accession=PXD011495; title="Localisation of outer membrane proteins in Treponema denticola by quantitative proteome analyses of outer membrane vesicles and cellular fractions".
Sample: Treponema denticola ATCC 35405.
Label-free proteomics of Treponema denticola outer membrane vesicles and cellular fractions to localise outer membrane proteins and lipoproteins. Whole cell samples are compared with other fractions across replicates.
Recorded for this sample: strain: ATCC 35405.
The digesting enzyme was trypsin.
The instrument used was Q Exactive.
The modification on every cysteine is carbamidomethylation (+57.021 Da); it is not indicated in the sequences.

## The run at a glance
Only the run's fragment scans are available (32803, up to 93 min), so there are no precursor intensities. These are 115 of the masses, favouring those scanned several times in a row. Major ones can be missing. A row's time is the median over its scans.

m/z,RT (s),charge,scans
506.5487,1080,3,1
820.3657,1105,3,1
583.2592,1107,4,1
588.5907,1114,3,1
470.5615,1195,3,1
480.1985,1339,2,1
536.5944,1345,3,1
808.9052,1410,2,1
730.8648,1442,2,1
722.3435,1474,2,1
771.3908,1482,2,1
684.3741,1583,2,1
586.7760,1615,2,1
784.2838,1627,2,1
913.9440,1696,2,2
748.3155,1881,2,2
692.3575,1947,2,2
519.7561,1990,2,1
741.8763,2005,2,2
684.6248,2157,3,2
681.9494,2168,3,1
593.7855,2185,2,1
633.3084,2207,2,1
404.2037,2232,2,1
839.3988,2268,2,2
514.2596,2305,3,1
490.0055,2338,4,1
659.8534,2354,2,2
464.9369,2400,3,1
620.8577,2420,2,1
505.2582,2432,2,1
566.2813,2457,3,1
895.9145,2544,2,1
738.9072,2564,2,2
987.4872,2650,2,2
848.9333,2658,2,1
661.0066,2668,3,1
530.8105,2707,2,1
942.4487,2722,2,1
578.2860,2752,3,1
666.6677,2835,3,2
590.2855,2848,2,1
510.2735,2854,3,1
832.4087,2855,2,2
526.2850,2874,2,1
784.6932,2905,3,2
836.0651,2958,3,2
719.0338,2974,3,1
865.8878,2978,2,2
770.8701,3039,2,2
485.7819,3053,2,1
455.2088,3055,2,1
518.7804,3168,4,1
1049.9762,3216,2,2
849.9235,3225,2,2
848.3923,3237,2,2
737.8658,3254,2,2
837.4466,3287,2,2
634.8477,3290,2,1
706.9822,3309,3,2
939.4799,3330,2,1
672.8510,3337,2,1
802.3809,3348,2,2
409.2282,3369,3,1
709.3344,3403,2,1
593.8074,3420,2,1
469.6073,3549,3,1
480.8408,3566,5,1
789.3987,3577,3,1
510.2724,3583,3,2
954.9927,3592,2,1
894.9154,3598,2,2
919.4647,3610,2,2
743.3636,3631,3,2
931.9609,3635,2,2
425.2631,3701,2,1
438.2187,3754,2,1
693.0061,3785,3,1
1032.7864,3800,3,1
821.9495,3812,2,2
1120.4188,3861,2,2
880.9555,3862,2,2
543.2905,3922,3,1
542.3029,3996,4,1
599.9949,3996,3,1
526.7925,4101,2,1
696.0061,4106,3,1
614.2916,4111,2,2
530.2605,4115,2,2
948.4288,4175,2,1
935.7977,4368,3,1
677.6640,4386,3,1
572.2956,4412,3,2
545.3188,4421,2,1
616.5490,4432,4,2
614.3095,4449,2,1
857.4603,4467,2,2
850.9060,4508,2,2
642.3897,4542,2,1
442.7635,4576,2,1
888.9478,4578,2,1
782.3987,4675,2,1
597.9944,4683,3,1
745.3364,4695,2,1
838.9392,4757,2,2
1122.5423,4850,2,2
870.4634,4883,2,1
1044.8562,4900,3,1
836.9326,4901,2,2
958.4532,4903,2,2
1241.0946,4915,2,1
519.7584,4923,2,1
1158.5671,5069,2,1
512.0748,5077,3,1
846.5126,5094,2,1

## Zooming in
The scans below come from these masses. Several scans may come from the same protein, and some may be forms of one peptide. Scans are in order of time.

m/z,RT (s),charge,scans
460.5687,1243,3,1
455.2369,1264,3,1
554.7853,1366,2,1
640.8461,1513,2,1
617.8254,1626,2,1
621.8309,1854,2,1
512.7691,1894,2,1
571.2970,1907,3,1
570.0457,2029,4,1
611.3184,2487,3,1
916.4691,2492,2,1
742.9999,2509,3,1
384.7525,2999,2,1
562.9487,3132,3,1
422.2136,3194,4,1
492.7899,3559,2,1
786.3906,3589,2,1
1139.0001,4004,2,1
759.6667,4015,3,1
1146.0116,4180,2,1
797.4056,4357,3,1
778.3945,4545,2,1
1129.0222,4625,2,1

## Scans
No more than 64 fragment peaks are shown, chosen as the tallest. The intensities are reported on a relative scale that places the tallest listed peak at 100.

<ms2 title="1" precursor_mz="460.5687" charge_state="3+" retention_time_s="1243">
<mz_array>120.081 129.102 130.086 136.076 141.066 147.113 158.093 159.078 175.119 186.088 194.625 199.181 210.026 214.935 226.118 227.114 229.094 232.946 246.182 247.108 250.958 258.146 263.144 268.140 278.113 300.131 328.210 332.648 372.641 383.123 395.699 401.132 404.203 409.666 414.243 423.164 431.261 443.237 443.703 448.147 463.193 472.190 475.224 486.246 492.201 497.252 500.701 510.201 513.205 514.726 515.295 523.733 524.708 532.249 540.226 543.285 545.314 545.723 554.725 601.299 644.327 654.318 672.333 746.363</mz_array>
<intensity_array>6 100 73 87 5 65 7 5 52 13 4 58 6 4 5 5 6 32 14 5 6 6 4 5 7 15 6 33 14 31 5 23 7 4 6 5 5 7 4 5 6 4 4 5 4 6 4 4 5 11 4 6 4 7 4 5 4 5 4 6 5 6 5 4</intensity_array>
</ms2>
Matched peaks: 129.102 is y1-H2O+, 136.076 is imm. Y, 130.086 is y1-NH3+, 147.113 is y1+, 300.131 is int NNA, 246.182 is y2+, 532.249 is b8++, 523.733 is b8-NH3++, 654.318 is b5-H2O+, 463.193 is int YNNA, 414.243 is b3+, 543.285 is b4+, 672.333 is b5+, 431.261 is y4+, 268.140 is b2-H2O+, 475.224 is b7++, 515.295 is a4+, 263.144 is b4-H2O++
Candidate: [Acetyl]-SRKEEYNNAVK (weak) or SRK[Acetyl]EEYNNAVK (very weak)
These differ only in where the modification sits.
From: Treponemal membrane protein, putative (TDE_2432, Q73JI6), if the peptide is right

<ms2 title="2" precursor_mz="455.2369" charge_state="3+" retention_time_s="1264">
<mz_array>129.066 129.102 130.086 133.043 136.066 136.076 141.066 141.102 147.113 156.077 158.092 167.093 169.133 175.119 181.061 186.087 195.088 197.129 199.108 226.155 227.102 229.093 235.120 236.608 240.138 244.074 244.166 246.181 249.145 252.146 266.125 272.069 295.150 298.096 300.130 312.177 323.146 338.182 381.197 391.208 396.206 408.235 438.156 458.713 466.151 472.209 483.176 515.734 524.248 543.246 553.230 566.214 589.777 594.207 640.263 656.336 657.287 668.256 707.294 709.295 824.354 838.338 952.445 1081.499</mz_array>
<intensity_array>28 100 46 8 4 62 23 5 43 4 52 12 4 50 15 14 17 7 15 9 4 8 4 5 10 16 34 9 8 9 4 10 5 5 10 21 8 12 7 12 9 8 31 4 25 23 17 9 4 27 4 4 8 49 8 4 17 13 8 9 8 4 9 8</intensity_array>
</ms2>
Matched peaks: none made
Candidate: no reliable match

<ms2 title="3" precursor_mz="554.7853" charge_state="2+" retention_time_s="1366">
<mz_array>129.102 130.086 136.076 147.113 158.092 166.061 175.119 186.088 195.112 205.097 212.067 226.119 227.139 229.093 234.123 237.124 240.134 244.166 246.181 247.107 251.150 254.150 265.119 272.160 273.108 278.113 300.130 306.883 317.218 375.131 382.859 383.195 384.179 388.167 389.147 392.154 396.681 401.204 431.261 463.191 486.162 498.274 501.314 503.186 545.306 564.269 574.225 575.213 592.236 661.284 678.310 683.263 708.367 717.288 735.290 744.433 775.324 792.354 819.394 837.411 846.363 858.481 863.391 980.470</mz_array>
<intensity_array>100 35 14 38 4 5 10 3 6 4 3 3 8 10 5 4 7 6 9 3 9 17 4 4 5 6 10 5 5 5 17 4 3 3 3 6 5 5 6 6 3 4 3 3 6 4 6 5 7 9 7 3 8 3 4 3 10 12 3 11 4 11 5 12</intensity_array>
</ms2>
Matched peaks: 129.102 is y1-H2O+, 147.113 is y1+, 130.086 is y1-NH3+, 254.150 is b2-H2O+, 136.076 is imm. Y, 792.354 is b6+, 980.470 is y8+, 837.411 is y7+, 300.130 is int NNA, 775.324 is b6-NH3+, 229.093 is int NN, 246.181 is y2+, 661.284 is b5-NH3+, 708.367 is y6+, 678.310 is b5+, 463.191 is int YNNA, 431.261 is y4+, 278.113 is int YN, 545.306 is y5+, 244.166 is a2+, 392.154 is int YNN, 273.108 is int E[Methyl]E, 863.391 is b7+, 317.218 is y3+, 396.681 is b6++, 401.204 is b3+, 272.160 is b2+, 564.269 is b4+, 846.363 is b7-NH3+, 158.092 is int NA-CO, 383.195 is b3-H2O+, 384.179 is b3-NH3+, 388.167 is b6-NH3++, 186.088 is int NA, 819.394 is y7-H2O+
Candidate: KE[Methyl]EYNNAVK (strong)
From: Treponemal membrane protein, putative (TDE_2432, Q73JI6)

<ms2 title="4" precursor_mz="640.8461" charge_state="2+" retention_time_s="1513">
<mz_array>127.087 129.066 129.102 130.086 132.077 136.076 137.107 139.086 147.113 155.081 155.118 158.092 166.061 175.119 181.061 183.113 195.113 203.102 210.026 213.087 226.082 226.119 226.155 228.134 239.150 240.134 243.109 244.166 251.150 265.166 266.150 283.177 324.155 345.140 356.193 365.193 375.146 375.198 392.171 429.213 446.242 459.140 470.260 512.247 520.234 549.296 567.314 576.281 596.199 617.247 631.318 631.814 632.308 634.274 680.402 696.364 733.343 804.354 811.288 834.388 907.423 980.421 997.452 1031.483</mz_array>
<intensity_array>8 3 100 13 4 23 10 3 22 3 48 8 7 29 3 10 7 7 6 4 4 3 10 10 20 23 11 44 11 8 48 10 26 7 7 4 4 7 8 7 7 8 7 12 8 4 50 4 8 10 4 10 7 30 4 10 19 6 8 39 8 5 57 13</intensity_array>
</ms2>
Matched peaks: 129.102 is y1-H2O+, 567.314 is y5+, 244.166 is y2+, 324.155 is int PPE, 240.134 is b2-NH3+, 147.113 is y1+, 239.150 is b2-H2O+, 130.086 is y1-NH3+, 226.155 is y2-H2O+, 696.364 is b6-H2O+, 345.140 is int TQD, 470.260 is y4+, 680.402 is y6+
Candidate: QKTQDIPPEPK (very strong)
From: Treponemal membrane protein, putative (TDE_2432, Q73JI6)

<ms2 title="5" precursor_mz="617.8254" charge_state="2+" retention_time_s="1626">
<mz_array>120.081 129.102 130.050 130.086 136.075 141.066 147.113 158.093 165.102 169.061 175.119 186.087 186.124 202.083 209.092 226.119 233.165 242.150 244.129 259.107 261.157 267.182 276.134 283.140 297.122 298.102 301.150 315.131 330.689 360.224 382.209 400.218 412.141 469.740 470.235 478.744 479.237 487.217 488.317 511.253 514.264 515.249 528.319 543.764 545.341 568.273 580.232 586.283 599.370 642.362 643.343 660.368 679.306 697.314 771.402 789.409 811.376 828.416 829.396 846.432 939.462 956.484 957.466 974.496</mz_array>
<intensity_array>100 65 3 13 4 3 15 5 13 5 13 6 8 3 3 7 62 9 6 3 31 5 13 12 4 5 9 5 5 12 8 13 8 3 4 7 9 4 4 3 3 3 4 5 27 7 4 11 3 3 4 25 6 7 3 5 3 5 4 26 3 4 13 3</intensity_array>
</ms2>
Matched peaks: 120.081 is imm. F, 129.102 is y1-H2O+, 233.165 is a2+, 261.157 is b2+, 545.341 is y5+, 846.432 is y8+, 660.368 is y6+, 147.113 is y1+, 400.218 is int N[Deamidated]GKV, 130.086 is y1-NH3+, 276.134 is int FQ, 957.466 is b9-NH3+, 360.224 is y3+, 301.150 is int N[Deamidated]GK, 479.237 is b9-NH3++, 186.124 is int GK, 478.744 is b9-H2O++, 186.087 is int QG, 244.129 is y2-NH3+, 315.131 is int QGE, 828.416 is y8-H2O+, 789.409 is y7+, 330.689 is y6++, 158.093 is int QG-CO, 956.484 is b9-H2O+, 643.343 is y6-NH3+, 528.319 is y5-NH3+, 488.317 is y4+, 297.122 is int QGE-H2O, 771.402 is y7-H2O+, 974.496 is b9+
Candidate: LFQGEN[Deamidated]GKVNK (very strong)
From: Treponemal membrane protein, putative (TDE_2432, Q73JI6)

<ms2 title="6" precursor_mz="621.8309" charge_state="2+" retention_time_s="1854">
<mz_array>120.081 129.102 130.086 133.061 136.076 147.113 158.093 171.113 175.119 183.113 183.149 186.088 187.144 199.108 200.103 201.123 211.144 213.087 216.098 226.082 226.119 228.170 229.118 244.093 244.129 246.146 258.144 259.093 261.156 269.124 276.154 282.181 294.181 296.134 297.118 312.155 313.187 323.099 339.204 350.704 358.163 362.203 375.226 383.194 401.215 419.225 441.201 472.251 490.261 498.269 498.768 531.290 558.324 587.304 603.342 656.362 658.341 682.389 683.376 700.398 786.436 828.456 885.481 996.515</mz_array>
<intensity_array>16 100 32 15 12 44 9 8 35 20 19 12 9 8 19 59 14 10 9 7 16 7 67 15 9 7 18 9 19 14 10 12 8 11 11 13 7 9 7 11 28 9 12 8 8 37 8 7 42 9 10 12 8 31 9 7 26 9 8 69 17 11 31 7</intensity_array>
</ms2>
Matched peaks: 129.102 is y1-H2O+, 229.118 is b2+, 201.123 is a2+, 147.113 is y1+, 130.086 is y1-NH3+, 587.304 is y5+, 358.163 is b3+, 658.341 is y6+, 258.144 is y2-H2O+, 786.436 is y7+, 312.155 is int PDV, 375.226 is y3+, 276.154 is y2+, 498.768 is y9-H2O++, 441.201 is int PDVE, 383.194 is int APDV, 656.362 is b6+
Candidate: VEEVKAPDVEK (very strong)
From: Treponemal membrane protein, putative (TDE_2432, Q73JI6)
Likely also present: LDQGGAPLAGTNK, charge 2, m/z 621.33; its peaks: 261.156 is y2+, 362.203 is y3+, 419.225 is y4+, 490.261 is y5+, 603.342 is y6+, 700.398 is y7+, 828.456 is y9+, 885.481 is y10+

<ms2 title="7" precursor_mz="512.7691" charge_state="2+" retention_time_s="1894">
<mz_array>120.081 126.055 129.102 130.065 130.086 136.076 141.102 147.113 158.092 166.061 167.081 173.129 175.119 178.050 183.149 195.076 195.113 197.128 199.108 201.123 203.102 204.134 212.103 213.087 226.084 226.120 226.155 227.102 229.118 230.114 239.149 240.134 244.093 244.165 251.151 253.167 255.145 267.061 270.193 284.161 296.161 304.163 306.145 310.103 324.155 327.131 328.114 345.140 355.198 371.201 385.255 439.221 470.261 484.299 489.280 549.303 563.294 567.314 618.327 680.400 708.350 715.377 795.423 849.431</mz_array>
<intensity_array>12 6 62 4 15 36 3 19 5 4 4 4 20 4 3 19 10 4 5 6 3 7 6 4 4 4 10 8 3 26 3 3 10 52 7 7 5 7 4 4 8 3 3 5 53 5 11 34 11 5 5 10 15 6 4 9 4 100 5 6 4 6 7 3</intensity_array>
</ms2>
Against scan 4, the neutral mass is about 256.15 Da lighter. The peaks in common include scan 4's y1+, y2+, y4+, y5+ and y6+.
Matched peaks: 567.314 is y5+, 129.102 is y1-H2O+, 324.155 is int PPE, 244.165 is y2+, 345.140 is b3+, 230.114 is b2+, 147.113 is y1+, 470.261 is y4+, 130.086 is y1-NH3+, 355.198 is y3-H2O+, 328.114 is b3-NH3+, 244.093 is int QD, 226.155 is y2-H2O+, 195.113 is int PP, 549.303 is y5-H2O+, 227.102 is int PE, 795.423 is y7+, 212.103 is b2-H2O+, 201.123 is int DI-CO, 680.400 is y6+, 327.131 is b3-H2O+, 199.108 is int PE-CO, 284.161 is y5++, 213.087 is b2-NH3+, 306.145 is int PPE-H2O, 229.118 is int DI
Candidate: TQDIPPEPK (very strong)
From: Treponemal membrane protein, putative (TDE_2432, Q73JI6)

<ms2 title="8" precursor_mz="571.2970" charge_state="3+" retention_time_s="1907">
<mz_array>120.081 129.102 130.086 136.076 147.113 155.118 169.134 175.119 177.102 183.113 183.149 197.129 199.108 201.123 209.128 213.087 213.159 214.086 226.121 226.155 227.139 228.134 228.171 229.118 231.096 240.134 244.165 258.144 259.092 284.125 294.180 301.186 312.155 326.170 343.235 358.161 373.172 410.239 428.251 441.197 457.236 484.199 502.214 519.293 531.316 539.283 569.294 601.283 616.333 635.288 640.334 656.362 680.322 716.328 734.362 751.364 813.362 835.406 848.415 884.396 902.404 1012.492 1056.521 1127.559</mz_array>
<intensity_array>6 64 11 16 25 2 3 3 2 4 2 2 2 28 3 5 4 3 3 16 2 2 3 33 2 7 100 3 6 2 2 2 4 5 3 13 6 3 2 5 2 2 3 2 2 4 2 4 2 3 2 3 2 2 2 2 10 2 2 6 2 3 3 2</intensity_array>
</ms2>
Against scan 6, this peptide measures about 469.22 Da heavier. The peaks in common include that scan's b2+, b3+, b6+ and y1+. Shifted by that mass: scan 6's y5+ to 1056.521 (y9+ here), y6+ to 1127.559 (y10+ here).
Matched peaks: 244.165 is y2+, 129.102 is y1-H2O+, 229.118 is b2+, 201.123 is a2+, 147.113 is y1+, 226.155 is y2-H2O+, 358.161 is b3+, 130.086 is y1-NH3+, 240.134 is int EK-H2O, 259.092 is int EE, 373.172 is int KED, 441.197 is int PDVE, 213.087 is int PD, 312.155 is int PDV, 1056.521 is y9+, 656.362 is b6+, 258.144 is int EK, 502.214 is int EKED, 228.171 is int VK, 227.139 is y2-NH3+, 428.251 is int EVKA, 569.294 is int PDVEK, 231.096 is int EE-CO, 616.333 is y5+, 1127.559 is y10+, 284.125 is int APD
Candidate: VEEVKAPDVEKEDPK (very strong)
From: Treponemal membrane protein, putative (TDE_2432, Q73JI6)

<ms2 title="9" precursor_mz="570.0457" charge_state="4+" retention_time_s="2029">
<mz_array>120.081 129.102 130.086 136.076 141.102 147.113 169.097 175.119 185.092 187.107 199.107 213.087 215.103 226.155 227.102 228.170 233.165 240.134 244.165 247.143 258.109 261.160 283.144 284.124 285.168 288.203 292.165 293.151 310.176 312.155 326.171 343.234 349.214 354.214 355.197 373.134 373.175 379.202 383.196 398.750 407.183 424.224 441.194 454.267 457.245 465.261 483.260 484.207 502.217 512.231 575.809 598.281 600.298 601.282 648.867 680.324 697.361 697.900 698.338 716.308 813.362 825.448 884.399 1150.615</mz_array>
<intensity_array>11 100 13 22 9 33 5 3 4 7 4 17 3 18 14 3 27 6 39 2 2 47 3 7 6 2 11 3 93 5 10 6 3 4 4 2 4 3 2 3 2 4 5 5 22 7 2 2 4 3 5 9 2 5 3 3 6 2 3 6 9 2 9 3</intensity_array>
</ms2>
Matched peaks: 129.102 is y1-H2O+, 244.165 is y2+, 147.113 is y1+, 226.155 is y2-H2O+, 130.086 is y1-NH3+, 326.171 is int PEV, 598.281 is int PKQED, 884.399 is b8+, 141.102 is a2+, 284.124 is b3+, 465.261 is y12+++, 285.168 is y5++, 343.234 is y3+, 312.155 is b6-NH3++, 169.097 is b2+, 575.809 is y10-H2O++, 454.267 is y4-H2O+, 355.197 is a4+, 373.175 is int KED, 502.217 is int EKED, 354.214 is int PKQ, 349.214 is y6++, 1150.615 is y10-H2O+, 698.338 is int PDVEKE, 398.750 is y7++, 512.231 is b5+, 648.867 is y11++, 483.260 is int PKQE, 383.196 is b4+, 373.134 is int QED
Candidate: APDVEKEDPKQEDVKPEVPK (very strong)
From: Treponemal membrane protein, putative (TDE_2432, Q73JI6)

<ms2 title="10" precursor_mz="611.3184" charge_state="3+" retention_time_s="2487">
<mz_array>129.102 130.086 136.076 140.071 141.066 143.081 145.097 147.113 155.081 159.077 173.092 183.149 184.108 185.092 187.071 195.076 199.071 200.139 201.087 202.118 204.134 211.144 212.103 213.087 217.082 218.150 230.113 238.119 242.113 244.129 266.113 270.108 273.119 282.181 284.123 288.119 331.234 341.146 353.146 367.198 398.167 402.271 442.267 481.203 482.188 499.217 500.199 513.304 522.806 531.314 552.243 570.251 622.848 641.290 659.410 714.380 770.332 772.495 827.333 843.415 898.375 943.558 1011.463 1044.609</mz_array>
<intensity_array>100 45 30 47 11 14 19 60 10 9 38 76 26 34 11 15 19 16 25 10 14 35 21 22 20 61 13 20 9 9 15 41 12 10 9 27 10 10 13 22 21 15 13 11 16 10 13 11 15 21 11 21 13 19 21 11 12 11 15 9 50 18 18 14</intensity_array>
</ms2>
Matched peaks: 129.102 is y1-H2O+, 218.150 is y2+, 147.113 is y1+, 130.086 is y1-NH3+, 270.108 is int TAD-H2O, 288.119 is int TAD, 213.087 is b2-NH3+, 659.410 is y6+, 531.314 is y5+, 398.167 is b4-H2O+, 570.251 is b6-H2O+, 212.103 is b2-H2O+, 641.290 is b7-H2O+, 943.558 is y9+, 200.139 is y2-H2O+, 402.271 is y4+, 522.806 is y10++, 1044.609 is y10+, 230.113 is b2+, 442.267 is int LKEA, 500.199 is b5-NH3+, 622.848 is y12++, 770.332 is b8-H2O+, 273.119 is int TGN, 513.304 is y5-H2O+, 772.495 is y7+, 499.217 is b5-H2O+, 202.118 is a2+, 331.234 is y3+, 244.129 is int TAA, 284.123 is b3-NH3+, 843.415 is b17++
Candidate: QTADTAAETGNLKEAIAK (very strong)
From: Treponemal membrane protein, putative (TDE_2432, Q73JI6)

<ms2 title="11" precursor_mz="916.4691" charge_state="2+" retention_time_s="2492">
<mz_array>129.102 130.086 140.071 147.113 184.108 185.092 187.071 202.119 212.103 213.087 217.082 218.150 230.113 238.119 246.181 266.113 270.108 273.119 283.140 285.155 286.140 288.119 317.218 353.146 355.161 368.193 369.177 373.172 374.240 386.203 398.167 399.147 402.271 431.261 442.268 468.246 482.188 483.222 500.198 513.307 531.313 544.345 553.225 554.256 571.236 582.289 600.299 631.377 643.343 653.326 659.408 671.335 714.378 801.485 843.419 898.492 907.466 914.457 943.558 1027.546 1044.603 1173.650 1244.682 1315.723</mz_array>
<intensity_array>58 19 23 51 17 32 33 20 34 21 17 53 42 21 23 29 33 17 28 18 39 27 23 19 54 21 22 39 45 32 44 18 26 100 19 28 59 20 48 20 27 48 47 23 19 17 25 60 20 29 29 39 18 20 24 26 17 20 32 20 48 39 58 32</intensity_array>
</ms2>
The same neutral mass as scan 10, at another charge and at about the same time. Recurring here: that scan's b17++, y1+, y2+, y4+, y5+, y6+, y9+ and y10+.
Matched peaks: 129.102 is y1-H2O+, 1244.682 is y12+, 218.150 is y2+, 147.113 is y1+, 1044.603 is y10+, 500.198 is b5-NH3+, 398.167 is b4-H2O+, 230.113 is b2+, 1173.650 is y11+, 373.172 is int TAAE, 212.103 is b2-H2O+, 270.108 is int TAD-H2O, 1315.723 is y13+, 386.203 is int TGNL, 943.558 is y9+, 659.408 is y6+, 283.140 is b3-H2O+, 531.313 is y5+, 288.119 is int TAD, 402.271 is y4+, 843.419 is b17++, 213.087 is b2-NH3+, 202.119 is a2+, 513.307 is y5-H2O+, 571.236 is b6-NH3+, 130.086 is y1-NH3+, 442.268 is int LKEA, 285.155 is int GNL, 399.147 is b4-NH3+, 907.466 is parent-H2O++, 273.119 is int TGN
Candidate: QTADTAAETGNLKEAIAK (strong)
From: Treponemal membrane protein, putative (TDE_2432, Q73JI6)

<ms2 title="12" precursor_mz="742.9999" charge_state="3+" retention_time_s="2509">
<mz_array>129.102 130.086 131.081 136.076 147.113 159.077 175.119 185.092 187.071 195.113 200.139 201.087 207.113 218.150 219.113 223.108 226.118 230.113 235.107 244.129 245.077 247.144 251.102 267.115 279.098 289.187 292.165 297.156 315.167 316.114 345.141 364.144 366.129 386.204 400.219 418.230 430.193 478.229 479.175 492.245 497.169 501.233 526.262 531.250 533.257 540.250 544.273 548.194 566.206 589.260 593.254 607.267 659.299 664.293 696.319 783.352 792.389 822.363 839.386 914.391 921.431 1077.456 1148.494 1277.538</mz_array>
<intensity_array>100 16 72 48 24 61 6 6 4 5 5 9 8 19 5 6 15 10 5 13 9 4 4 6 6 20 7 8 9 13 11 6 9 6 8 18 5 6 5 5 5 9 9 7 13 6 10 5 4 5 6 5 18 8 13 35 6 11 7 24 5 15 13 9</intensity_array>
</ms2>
Matched peaks: 129.102 is y1-H2O+, 131.081 is a2+, 159.077 is b2+, 136.076 is imm. Y, 783.352 is y7+, 914.391 is y8+, 147.113 is y1+, 289.187 is y3+, 218.150 is y2+, 418.230 is y4+, 659.299 is b7+, 130.086 is y1-NH3+, 1077.456 is y9+, 696.319 is y6+, 316.114 is int DEA, 533.257 is y5+, 244.129 is int DK, 1148.494 is y10+, 345.141 is b4+, 822.363 is b8+, 544.273 is b6+, 230.113 is b3+, 1277.538 is y11+, 315.167 is int ADK, 526.262 is b6-H2O+, 245.077 is int DE, 366.129 is int SYD, 201.087 is int EA, 400.219 is y4-H2O+, 207.113 is int AY-CO, 531.250 is b10-H2O++, 292.165 is int YK, 223.108 is int SY-CO, 386.204 is int AADK, 540.250 is b10++, 478.229 is int KADY, 279.098 is int DY, 430.193 is int DKAD, 200.139 is y2-H2O+, 492.245 is int YKEA, 235.107 is int AY, 497.169 is int MSYD, 479.175 is int YDEA, 187.071 is int AD, 251.102 is int SY
Candidate: SAADKADYKEAYMSYDEAAK (very strong)
From: Treponemal membrane protein, putative (TDE_2432, Q73JI6)

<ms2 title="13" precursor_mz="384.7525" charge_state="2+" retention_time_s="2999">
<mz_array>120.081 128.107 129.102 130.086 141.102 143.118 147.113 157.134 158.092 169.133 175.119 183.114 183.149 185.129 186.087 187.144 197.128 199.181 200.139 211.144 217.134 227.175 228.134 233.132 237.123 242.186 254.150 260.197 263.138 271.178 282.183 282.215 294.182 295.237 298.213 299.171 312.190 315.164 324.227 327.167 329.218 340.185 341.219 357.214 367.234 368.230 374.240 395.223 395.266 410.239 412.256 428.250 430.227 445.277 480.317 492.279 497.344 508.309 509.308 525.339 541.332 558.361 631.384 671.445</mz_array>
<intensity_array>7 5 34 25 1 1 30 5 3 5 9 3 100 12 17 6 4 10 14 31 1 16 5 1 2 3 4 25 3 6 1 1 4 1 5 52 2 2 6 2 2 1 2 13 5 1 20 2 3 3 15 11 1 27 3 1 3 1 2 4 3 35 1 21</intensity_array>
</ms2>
Matched peaks: 183.149 is a2+, 299.171 is int LAN, 558.361 is y5+, 129.102 is y1-H2O+, 211.144 is b2+, 147.113 is y1+, 445.277 is y4+, 130.086 is y1-NH3+, 260.197 is y2+, 671.445 is y6+, 374.240 is y3+, 186.087 is int AN, 227.175 is int LL, 412.256 is int LLAN, 200.139 is int NL-CO, 357.214 is y3-NH3+, 185.129 is int LA, 428.250 is y4-NH3+, 199.181 is int LL-CO, 324.227 is b3+, 157.134 is int LA-CO, 228.134 is int NL, 298.213 is int LLA, 395.266 is b4+, 242.186 is y2-H2O+, 158.092 is int AN-CO, 541.332 is y5-NH3+, 509.308 is b5+, 492.279 is b5-NH3+
Candidate: PLLANLK (very strong)
From: Treponemal membrane protein, putative (TDE_2432, Q73JI6)

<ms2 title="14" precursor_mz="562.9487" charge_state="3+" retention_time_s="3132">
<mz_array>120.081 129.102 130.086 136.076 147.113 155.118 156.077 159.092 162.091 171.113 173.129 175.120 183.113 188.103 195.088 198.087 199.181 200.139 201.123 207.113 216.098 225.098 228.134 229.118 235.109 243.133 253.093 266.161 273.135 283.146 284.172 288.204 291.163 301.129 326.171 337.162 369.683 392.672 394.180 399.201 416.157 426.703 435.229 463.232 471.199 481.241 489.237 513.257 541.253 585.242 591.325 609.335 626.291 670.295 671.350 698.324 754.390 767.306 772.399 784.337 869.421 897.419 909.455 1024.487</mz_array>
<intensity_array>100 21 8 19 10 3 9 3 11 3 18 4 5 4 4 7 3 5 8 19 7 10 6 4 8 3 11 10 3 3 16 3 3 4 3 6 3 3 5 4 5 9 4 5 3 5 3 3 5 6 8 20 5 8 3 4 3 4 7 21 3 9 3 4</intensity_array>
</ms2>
Matched peaks: 120.081 is imm. F, 129.102 is y1-H2O+, 609.335 is y5+, 136.076 is imm. Y, 207.113 is a2+, 173.129 is int SI-CO, 284.172 is y2+, 253.093 is int DH, 147.113 is y1+, 225.098 is int DH-CO, 266.161 is y2-H2O+, 897.419 is b8-NH3+, 235.109 is b2+, 130.086 is y1-NH3+, 591.325 is y5-H2O+, 201.123 is int SI, 216.098 is int NT, 198.087 is int NT-H2O, 772.399 is y6+, 228.134 is int IN, 183.113 is int SI-H2O, 463.232 is int PLDH, 200.139 is int IN-CO, 416.157 is int DHY, 1024.487 is y8+, 188.103 is int NT-CO, 301.129 is int HY, 399.201 is y3+, 229.118 is int LD, 489.237 is int YPLD, 326.171 is int PLD, 754.390 is y6-H2O+, 909.455 is y7+, 273.135 is int HY-CO
Candidate: FSINTVDHYPLDHK selected as M+1 (very strong)
From: Treponemal membrane protein, putative (TDE_2432, Q73JI6)

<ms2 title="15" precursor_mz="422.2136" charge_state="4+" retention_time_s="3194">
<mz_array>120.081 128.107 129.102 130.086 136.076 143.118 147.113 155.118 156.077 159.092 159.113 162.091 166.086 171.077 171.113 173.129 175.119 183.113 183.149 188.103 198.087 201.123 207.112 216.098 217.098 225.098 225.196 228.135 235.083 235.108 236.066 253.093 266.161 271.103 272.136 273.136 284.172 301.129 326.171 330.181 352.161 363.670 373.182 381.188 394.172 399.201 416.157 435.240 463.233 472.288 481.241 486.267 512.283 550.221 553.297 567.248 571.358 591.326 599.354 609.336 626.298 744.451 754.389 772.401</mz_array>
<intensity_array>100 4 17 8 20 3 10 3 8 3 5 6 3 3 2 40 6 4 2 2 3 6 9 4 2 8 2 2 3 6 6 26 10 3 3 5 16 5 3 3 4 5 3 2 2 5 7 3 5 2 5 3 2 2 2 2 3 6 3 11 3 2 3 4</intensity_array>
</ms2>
Matched peaks: 120.081 is imm. F, 173.129 is int SI-CO, 253.093 is int DH, 136.076 is imm. Y, 129.102 is y1-H2O+, 284.172 is y2+, 609.336 is y5+, 266.161 is y2-H2O+, 147.113 is y1+, 207.112 is a2+, 225.098 is int DH-CO, 130.086 is y1-NH3+, 416.157 is int DHY, 235.108 is b2+, 591.326 is y5-H2O+, 201.123 is int SI, 399.201 is y3+, 463.233 is int PLDH, 301.129 is int HY, 273.136 is int HY-CO, 352.161 is int VDH, 216.098 is int NT, 772.401 is y6+, 183.113 is int SI-H2O, 198.087 is int NT-H2O, 326.171 is int PLD, 330.181 is b3-H2O+, 754.389 is y6-H2O+, 381.188 is y3-H2O+, 188.103 is int NT-CO, 512.283 is y4+, 217.098 is b2-H2O+, 228.135 is int IN
Candidate: FSINTVDHYPLDHK (very strong)
From: Treponemal membrane protein, putative (TDE_2432, Q73JI6)

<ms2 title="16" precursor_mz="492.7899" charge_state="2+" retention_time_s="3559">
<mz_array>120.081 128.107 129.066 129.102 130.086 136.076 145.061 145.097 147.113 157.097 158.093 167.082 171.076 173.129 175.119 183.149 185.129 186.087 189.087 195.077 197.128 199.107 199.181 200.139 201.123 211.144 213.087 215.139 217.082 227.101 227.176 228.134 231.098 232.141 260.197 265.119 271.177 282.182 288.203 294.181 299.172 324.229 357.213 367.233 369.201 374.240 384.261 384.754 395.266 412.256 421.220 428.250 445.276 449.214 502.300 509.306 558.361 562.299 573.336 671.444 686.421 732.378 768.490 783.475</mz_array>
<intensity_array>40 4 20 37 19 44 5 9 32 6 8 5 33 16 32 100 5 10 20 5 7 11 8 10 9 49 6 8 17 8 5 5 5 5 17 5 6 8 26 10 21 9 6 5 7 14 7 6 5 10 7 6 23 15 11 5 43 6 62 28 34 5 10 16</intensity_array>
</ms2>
Relative to scan 13, this peptide measures about 216.07 Da heavier. Recurring here: scan 13's y1+, y2+, y3+, y4+, y5+ and y6+.
Matched peaks: 558.361 is y5+, 129.102 is y1-H2O+, 147.113 is y1+, 671.444 is y6+, 445.276 is y4+, 299.172 is int LAN, 189.087 is a2+, 130.086 is y1-NH3+, 217.082 is b2+, 260.197 is y2+, 374.240 is y3+, 412.256 is int LLAN, 324.229 is int PLL, 428.250 is y4-NH3+, 384.754 is y7++, 357.213 is y3-NH3+, 509.306 is int PLLAN, 395.266 is int PLLA
Candidate: TDPLLANLK (very strong)
From: Treponemal membrane protein, putative (TDE_2432, Q73JI6)

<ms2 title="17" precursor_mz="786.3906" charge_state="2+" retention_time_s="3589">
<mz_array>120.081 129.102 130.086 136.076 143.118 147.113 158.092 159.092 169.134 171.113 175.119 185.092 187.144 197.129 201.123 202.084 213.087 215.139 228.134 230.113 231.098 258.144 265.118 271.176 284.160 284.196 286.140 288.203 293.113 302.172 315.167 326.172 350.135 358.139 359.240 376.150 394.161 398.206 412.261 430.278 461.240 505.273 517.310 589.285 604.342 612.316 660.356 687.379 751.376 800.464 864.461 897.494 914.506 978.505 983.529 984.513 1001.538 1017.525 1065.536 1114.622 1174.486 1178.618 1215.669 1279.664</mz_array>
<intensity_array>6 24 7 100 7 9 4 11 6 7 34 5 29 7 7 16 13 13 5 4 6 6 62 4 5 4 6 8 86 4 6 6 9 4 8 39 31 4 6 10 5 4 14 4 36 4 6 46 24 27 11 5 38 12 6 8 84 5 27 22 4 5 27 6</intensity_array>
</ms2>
Matched peaks: 136.076 is imm. Y, 293.113 is b2+, 1001.538 is y10-CH4SO+, 265.118 is a2+, 687.379 is y7-CH4SO+, 376.150 is b3-H2O+, 914.506 is y9-CH4SO+, 604.342 is y6+, 175.119 is y1+, 394.161 is b3+, 187.144 is int TL-CO, 800.464 is y8-CH4SO+, 1215.669 is y12-CH4SO+, 1065.536 is y10+, 751.376 is y7+, 1114.622 is y11-CH4SO+, 202.084 is int SN, 517.310 is y5+, 215.139 is int TL, 213.087 is int ET-H2O, 978.505 is y9+, 864.461 is y8+, 430.278 is y4+, 288.203 is y2+, 359.240 is y3+, 197.129 is int TL-H2O, 201.123 is int LS, 315.167 is int LSN, 231.098 is int ET, 1279.664 is y12+, 1178.618 is y11+, 284.160 is int TLS-H2O, 228.134 is int NL, 302.172 is int TLS, 271.176 is y2-NH3+, 158.092 is y1-NH3+, 230.113 is int SAA
Candidate: YETLSNLM[Oxidation]SSAALR (very strong)
From: Treponemal membrane protein, putative (TDE_2432, Q73JI6)

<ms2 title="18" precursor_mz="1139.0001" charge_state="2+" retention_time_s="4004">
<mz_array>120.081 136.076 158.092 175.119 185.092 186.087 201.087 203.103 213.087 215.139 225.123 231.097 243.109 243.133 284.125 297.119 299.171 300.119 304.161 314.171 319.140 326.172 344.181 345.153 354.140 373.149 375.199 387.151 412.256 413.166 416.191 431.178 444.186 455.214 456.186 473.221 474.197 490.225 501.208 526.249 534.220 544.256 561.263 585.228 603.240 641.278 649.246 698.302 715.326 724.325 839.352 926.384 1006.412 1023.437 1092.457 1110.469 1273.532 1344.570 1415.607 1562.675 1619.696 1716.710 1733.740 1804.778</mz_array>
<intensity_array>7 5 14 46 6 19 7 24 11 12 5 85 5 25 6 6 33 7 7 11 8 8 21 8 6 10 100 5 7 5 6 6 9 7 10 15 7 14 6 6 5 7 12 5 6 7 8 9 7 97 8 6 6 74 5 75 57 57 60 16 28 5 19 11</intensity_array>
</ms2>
Matched peaks: 375.199 is y3+, 724.325 is y6+, 231.097 is b2+, 1110.469 is y10+, 1023.437 is y9+, 1415.607 is y13+, 1344.570 is y12+, 1273.532 is y11+, 175.119 is y1+, 1619.696 is y15+, 243.133 is int EI, 203.103 is a2+, 344.181 is b3+, 1733.740 is y16+, 186.087 is int AN, 1562.675 is y14+, 473.221 is b4+, 490.225 is y4+, 158.092 is y1-NH3+, 561.263 is y5+, 215.139 is int EI-CO, 213.087 is b2-H2O+, 1804.778 is y17+, 314.171 is int IEA, 698.302 is b7-NH3+, 326.172 is b3-H2O+, 319.140 is int NGF, 649.246 is int PSDYAD, 839.352 is y7+, 201.087 is int EA, 304.161 is y2+, 300.119 is int PSD, 715.326 is b7+, 544.256 is b5+, 120.081 is imm. F, 641.278 is b6-NH3+, 455.214 is b4-H2O+, 526.249 is b5-H2O+, 185.092 is int SP, 926.384 is y8+, 1006.412 is y9-NH3+, 1092.457 is y10-H2O+, 243.109 is int ANG, 136.076 is imm. Y, 387.151 is int SPSD, 534.220 is int PSDYA, 225.123 is int EI-H2O
Candidate: TEIEANGFAAYSPSDYADAER (very strong)
From: Treponemal membrane protein, putative (TDE_2432, Q73JI6)

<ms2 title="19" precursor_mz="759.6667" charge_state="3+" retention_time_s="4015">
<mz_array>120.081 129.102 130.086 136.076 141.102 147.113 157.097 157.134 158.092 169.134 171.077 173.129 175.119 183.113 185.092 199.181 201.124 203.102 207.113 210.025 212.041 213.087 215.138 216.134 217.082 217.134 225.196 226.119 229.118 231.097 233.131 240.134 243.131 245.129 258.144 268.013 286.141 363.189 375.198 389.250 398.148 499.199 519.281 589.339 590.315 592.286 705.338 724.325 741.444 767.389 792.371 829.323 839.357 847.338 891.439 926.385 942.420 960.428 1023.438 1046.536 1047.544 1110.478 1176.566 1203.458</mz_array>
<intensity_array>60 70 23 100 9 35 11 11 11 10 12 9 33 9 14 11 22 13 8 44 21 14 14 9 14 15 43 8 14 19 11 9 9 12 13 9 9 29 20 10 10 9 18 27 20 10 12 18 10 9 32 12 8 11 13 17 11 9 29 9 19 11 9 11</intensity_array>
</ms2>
The same neutral mass as scan 18, in a different charge state and at about the same time. The peaks in common include that scan's b2+, y1+, y3+, y6+, y7+, y8+, y9+ and y10+.
Matched peaks: 136.076 is imm. Y, 120.081 is imm. F, 175.119 is y1+, 1023.438 is y9+, 375.198 is y3+, 231.097 is b2+, 724.325 is y6+, 926.385 is y8+, 213.087 is b2-H2O+, 203.102 is a2+, 1110.478 is y10+, 158.092 is y1-NH3+, 839.357 is y7+
Candidate: TEIEANGFAAYSPSDYADAER (strong)
From: Treponemal membrane protein, putative (TDE_2432, Q73JI6)

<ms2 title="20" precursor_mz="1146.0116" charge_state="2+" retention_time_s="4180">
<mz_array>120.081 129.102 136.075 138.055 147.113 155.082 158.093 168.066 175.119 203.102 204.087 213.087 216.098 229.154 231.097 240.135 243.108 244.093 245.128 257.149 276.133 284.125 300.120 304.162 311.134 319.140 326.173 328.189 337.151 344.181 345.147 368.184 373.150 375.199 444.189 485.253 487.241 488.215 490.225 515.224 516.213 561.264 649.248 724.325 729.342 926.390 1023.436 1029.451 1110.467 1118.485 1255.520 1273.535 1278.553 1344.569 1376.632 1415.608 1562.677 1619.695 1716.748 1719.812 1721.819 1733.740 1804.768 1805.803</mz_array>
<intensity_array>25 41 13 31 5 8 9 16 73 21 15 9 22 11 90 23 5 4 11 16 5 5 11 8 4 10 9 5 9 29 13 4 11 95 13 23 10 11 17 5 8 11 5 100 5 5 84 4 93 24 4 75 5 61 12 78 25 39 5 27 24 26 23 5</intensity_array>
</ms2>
Compared with scan 18, this peptide measures about 14.02 Da heavier. Shared peaks include scan 18's y10+, y11+, y12+, y13+, y14+, y15+, y16+ and y17+. Shifted by that mass: that scan's b4+ to 487.241, b7+ to 729.342.
Matched peaks: 724.325 is y6+, 375.199 is y3+, 1110.467 is y10+, 231.097 is b2+, 1023.436 is y9+, 1415.608 is y13+, 1273.535 is y11+, 175.119 is y1+, 1344.569 is y12+, 1619.695 is y15+, 344.181 is b3+, 1733.740 is y16+, 1562.677 is y14+, 120.081 is imm. F, 1804.768 is y17+, 203.102 is a2+, 490.225 is y4+, 257.149 is int IE[Methyl], 136.075 is imm. Y, 300.120 is int PSD, 229.154 is int IE[Methyl]-CO, 561.264 is y5+, 319.140 is int NGF, 487.241 is b4+, 326.173 is b3-H2O+, 213.087 is b2-H2O+, 158.093 is y1-NH3+, 304.162 is y2+, 243.108 is int ANG, 276.133 is int GFA, 729.342 is b7+, 649.248 is int PSDYAD, 328.189 is int IE[Methyl]A, 926.390 is y8+, 1255.520 is y11-H2O+
Candidate: TEIE[Methyl]ANGFAAYSPSDYADAER (strong)
From: Treponemal membrane protein, putative (TDE_2432, Q73JI6)

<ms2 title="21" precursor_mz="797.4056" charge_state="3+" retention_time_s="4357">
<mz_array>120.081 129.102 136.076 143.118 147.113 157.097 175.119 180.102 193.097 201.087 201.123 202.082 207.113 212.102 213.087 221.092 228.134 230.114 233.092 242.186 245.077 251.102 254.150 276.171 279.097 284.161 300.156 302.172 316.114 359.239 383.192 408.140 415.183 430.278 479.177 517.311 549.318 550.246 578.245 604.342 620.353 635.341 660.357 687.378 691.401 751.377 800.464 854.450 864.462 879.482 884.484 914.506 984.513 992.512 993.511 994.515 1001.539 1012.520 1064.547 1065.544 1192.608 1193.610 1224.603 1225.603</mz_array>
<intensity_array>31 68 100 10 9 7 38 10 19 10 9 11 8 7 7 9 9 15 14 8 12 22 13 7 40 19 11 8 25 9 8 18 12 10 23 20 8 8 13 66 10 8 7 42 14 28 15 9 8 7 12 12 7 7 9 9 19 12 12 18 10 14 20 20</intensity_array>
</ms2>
Against scan 17, this peptide measures about 818.43 Da heavier. Shared peaks include scan 17's y1+, y3+, y4+, y5+, y6+, y7+, y8+ and y10+.
Matched peaks: 136.076 is imm. Y, 604.342 is y6+, 687.378 is y7-CH4SO+, 279.097 is b2+, 175.119 is y1+, 751.377 is y7+, 316.114 is int DEA, 479.177 is b4+, 251.102 is a2+, 517.311 is y5+, 284.161 is int TLS-H2O, 1001.539 is y10-CH4SO+, 1065.544 is y10+, 408.140 is b3+, 230.114 is int SAA, 800.464 is y8-CH4SO+, 578.245 is b5+, 415.183 is int DEAV, 914.506 is y9-CH4SO+, 300.156 is int EAV, 430.278 is y4+, 359.239 is y3+, 302.172 is int TLS, 864.462 is y8+, 212.102 is int SAA-H2O
Candidate: YDEAVIKYETLSNLM[Oxidation]SSAALR (very strong)
From: Treponemal membrane protein, putative (TDE_2432, Q73JI6)

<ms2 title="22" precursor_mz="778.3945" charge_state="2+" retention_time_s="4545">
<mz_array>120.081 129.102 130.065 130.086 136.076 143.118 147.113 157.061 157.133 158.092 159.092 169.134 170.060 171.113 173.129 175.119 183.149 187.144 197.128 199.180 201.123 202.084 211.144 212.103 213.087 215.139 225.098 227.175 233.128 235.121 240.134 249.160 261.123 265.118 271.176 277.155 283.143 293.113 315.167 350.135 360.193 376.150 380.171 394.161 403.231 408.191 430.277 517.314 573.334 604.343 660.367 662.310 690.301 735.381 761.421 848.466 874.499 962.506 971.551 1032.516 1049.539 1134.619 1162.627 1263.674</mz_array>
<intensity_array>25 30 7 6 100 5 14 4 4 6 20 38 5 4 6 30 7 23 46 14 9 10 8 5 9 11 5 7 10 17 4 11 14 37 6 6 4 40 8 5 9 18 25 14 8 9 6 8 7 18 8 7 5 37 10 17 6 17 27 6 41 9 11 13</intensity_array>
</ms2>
Relative to scan 17, this peptide measures about 15.99 Da lighter. Shared peaks include scan 17's b2+, b3+, y1+, y4+, y5+ and y6+. Moved by the same mass: scan 17's y7+ to 735.381, y8+ to 848.466, y9+ to 962.506, y10+ to 1049.539, y11+ to 1162.627.
Matched peaks: 136.076 is imm. Y, 197.128 is int TL-H2O, 1049.539 is y10+, 293.113 is b2+, 265.118 is a2+, 735.381 is y7+, 175.119 is y1+, 187.144 is int TL-CO, 376.150 is b3-H2O+, 604.343 is y6+, 962.506 is y9+, 848.466 is y8+, 394.161 is b3+, 1263.674 is y12+, 1162.627 is y11+, 215.139 is int TL, 202.084 is int SN, 201.123 is int LS, 517.314 is y5+, 315.167 is int LSN, 430.277 is y4+, 173.129 is int LS-CO, 158.092 is y1-NH3+, 1032.516 is y10-NH3+, 271.176 is y2-NH3+
Candidate: YETLSNLMSSAALR (very strong)
From: Treponemal membrane protein, putative (TDE_2432, Q73JI6)

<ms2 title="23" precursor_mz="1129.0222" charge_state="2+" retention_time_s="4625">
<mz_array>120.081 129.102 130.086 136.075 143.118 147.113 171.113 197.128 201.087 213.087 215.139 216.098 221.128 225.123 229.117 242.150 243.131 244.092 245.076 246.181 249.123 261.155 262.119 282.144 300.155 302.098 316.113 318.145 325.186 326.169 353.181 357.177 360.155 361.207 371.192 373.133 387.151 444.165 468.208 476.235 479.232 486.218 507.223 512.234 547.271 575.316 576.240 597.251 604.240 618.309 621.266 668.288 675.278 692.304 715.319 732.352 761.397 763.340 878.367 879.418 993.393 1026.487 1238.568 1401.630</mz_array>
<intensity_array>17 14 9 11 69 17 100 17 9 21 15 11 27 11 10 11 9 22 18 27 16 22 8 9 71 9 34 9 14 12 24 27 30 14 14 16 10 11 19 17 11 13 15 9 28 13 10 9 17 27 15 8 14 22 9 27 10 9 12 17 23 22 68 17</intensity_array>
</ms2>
Matched peaks: 171.113 is b2+, 300.155 is b3+, 143.118 is a2+, 1238.568 is y11+, 316.113 is int ADE, 360.155 is int PDF, 547.271 is y5+, 246.181 is y2+, 618.309 is y6+, 732.352 is y7+, 357.177 is int LGAD, 1026.487 is y9+, 244.092 is int GAD, 692.304 is int PDFFNA, 213.087 is int PD, 245.076 is int DE, 476.235 is y4+, 147.113 is y1+, 120.081 is imm. F, 1401.630 is y12+, 879.418 is y8+, 373.133 is int GADE, 507.223 is int PDFF, 621.266 is int PDFFN, 215.139 is int EL-CO, 129.102 is y1-H2O+, 371.192 is int ELGA, 361.207 is y3+, 225.123 is int EL-H2O, 242.150 is int LGA, 136.075 is imm. Y, 229.117 is int VE, 387.151 is int ADEA, 282.144 is b3-H2O+, 130.086 is y1-NH3+, 201.087 is int EA, 243.131 is int EL, 302.098 is int ADD, 715.319 is y7-NH3+, 262.119 is int FN
Candidate: AVELGADEAYPDFFNAADDVK (very strong)
From: Treponemal membrane protein, putative (TDE_2432, Q73JI6)

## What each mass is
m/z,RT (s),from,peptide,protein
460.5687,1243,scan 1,[Acetyl]-SRKEEYNNAVK (only a guess),"Treponemal membrane protein, putative (Q73JI6), if the peptide is right"
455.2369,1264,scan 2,unlabelled,-
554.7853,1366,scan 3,KE[Methyl]EYNNAVK,"Treponemal membrane protein, putative (Q73JI6)"
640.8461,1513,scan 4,QKTQDIPPEPK,"Treponemal membrane protein, putative (Q73JI6)"
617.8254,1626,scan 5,LFQGEN[Deamidated]GKVNK,"Treponemal membrane protein, putative (Q73JI6)"
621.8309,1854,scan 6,VEEVKAPDVEK,"Treponemal membrane protein, putative (Q73JI6)"
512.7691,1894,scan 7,TQDIPPEPK,"Treponemal membrane protein, putative (Q73JI6)"
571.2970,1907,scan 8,VEEVKAPDVEKEDPK,"Treponemal membrane protein, putative (Q73JI6)"
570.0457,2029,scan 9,APDVEKEDPKQEDVKPEVPK,"Treponemal membrane protein, putative (Q73JI6)"
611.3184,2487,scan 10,QTADTAAETGNLKEAIAK,"Treponemal membrane protein, putative (Q73JI6)"
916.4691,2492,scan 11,QTADTAAETGNLKEAIAK,"Treponemal membrane protein, putative (Q73JI6)"
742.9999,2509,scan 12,SAADKADYKEAYMSYDEAAK,"Treponemal membrane protein, putative (Q73JI6)"
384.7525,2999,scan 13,PLLANLK,"Treponemal membrane protein, putative (Q73JI6)"
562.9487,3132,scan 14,FSINTVDHYPLDHK selected as M+1,"Treponemal membrane protein, putative (Q73JI6)"
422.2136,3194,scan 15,FSINTVDHYPLDHK,"Treponemal membrane protein, putative (Q73JI6)"
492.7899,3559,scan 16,TDPLLANLK,"Treponemal membrane protein, putative (Q73JI6)"
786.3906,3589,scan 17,YETLSNLM[Oxidation]SSAALR,"Treponemal membrane protein, putative (Q73JI6)"
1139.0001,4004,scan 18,TEIEANGFAAYSPSDYADAER,"Treponemal membrane protein, putative (Q73JI6)"
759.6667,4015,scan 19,TEIEANGFAAYSPSDYADAER,"Treponemal membrane protein, putative (Q73JI6)"
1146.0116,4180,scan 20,TEIE[Methyl]ANGFAAYSPSDYADAER,"Treponemal membrane protein, putative (Q73JI6)"
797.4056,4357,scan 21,YDEAVIKYETLSNLM[Oxidation]SSAALR,"Treponemal membrane protein, putative (Q73JI6)"
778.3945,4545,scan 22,YETLSNLMSSAALR,"Treponemal membrane protein, putative (Q73JI6)"
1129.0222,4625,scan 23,AVELGADEAYPDFFNAADDVK,"Treponemal membrane protein, putative (Q73JI6)"

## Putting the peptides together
- Scans 3, 4, 5, 6, 7, 8, 9, 10, 11, 12, 13, 14, 15, 16, 17, 18, 19, 20, 21, 22 and 23: 16 peptides of Treponemal membrane protein, putative (TDE_2432, Q73JI6). These scans cover residues 26-81, 86-180, 229-237 and 244-263 of its 356 residues. Scan 1 may belong here too.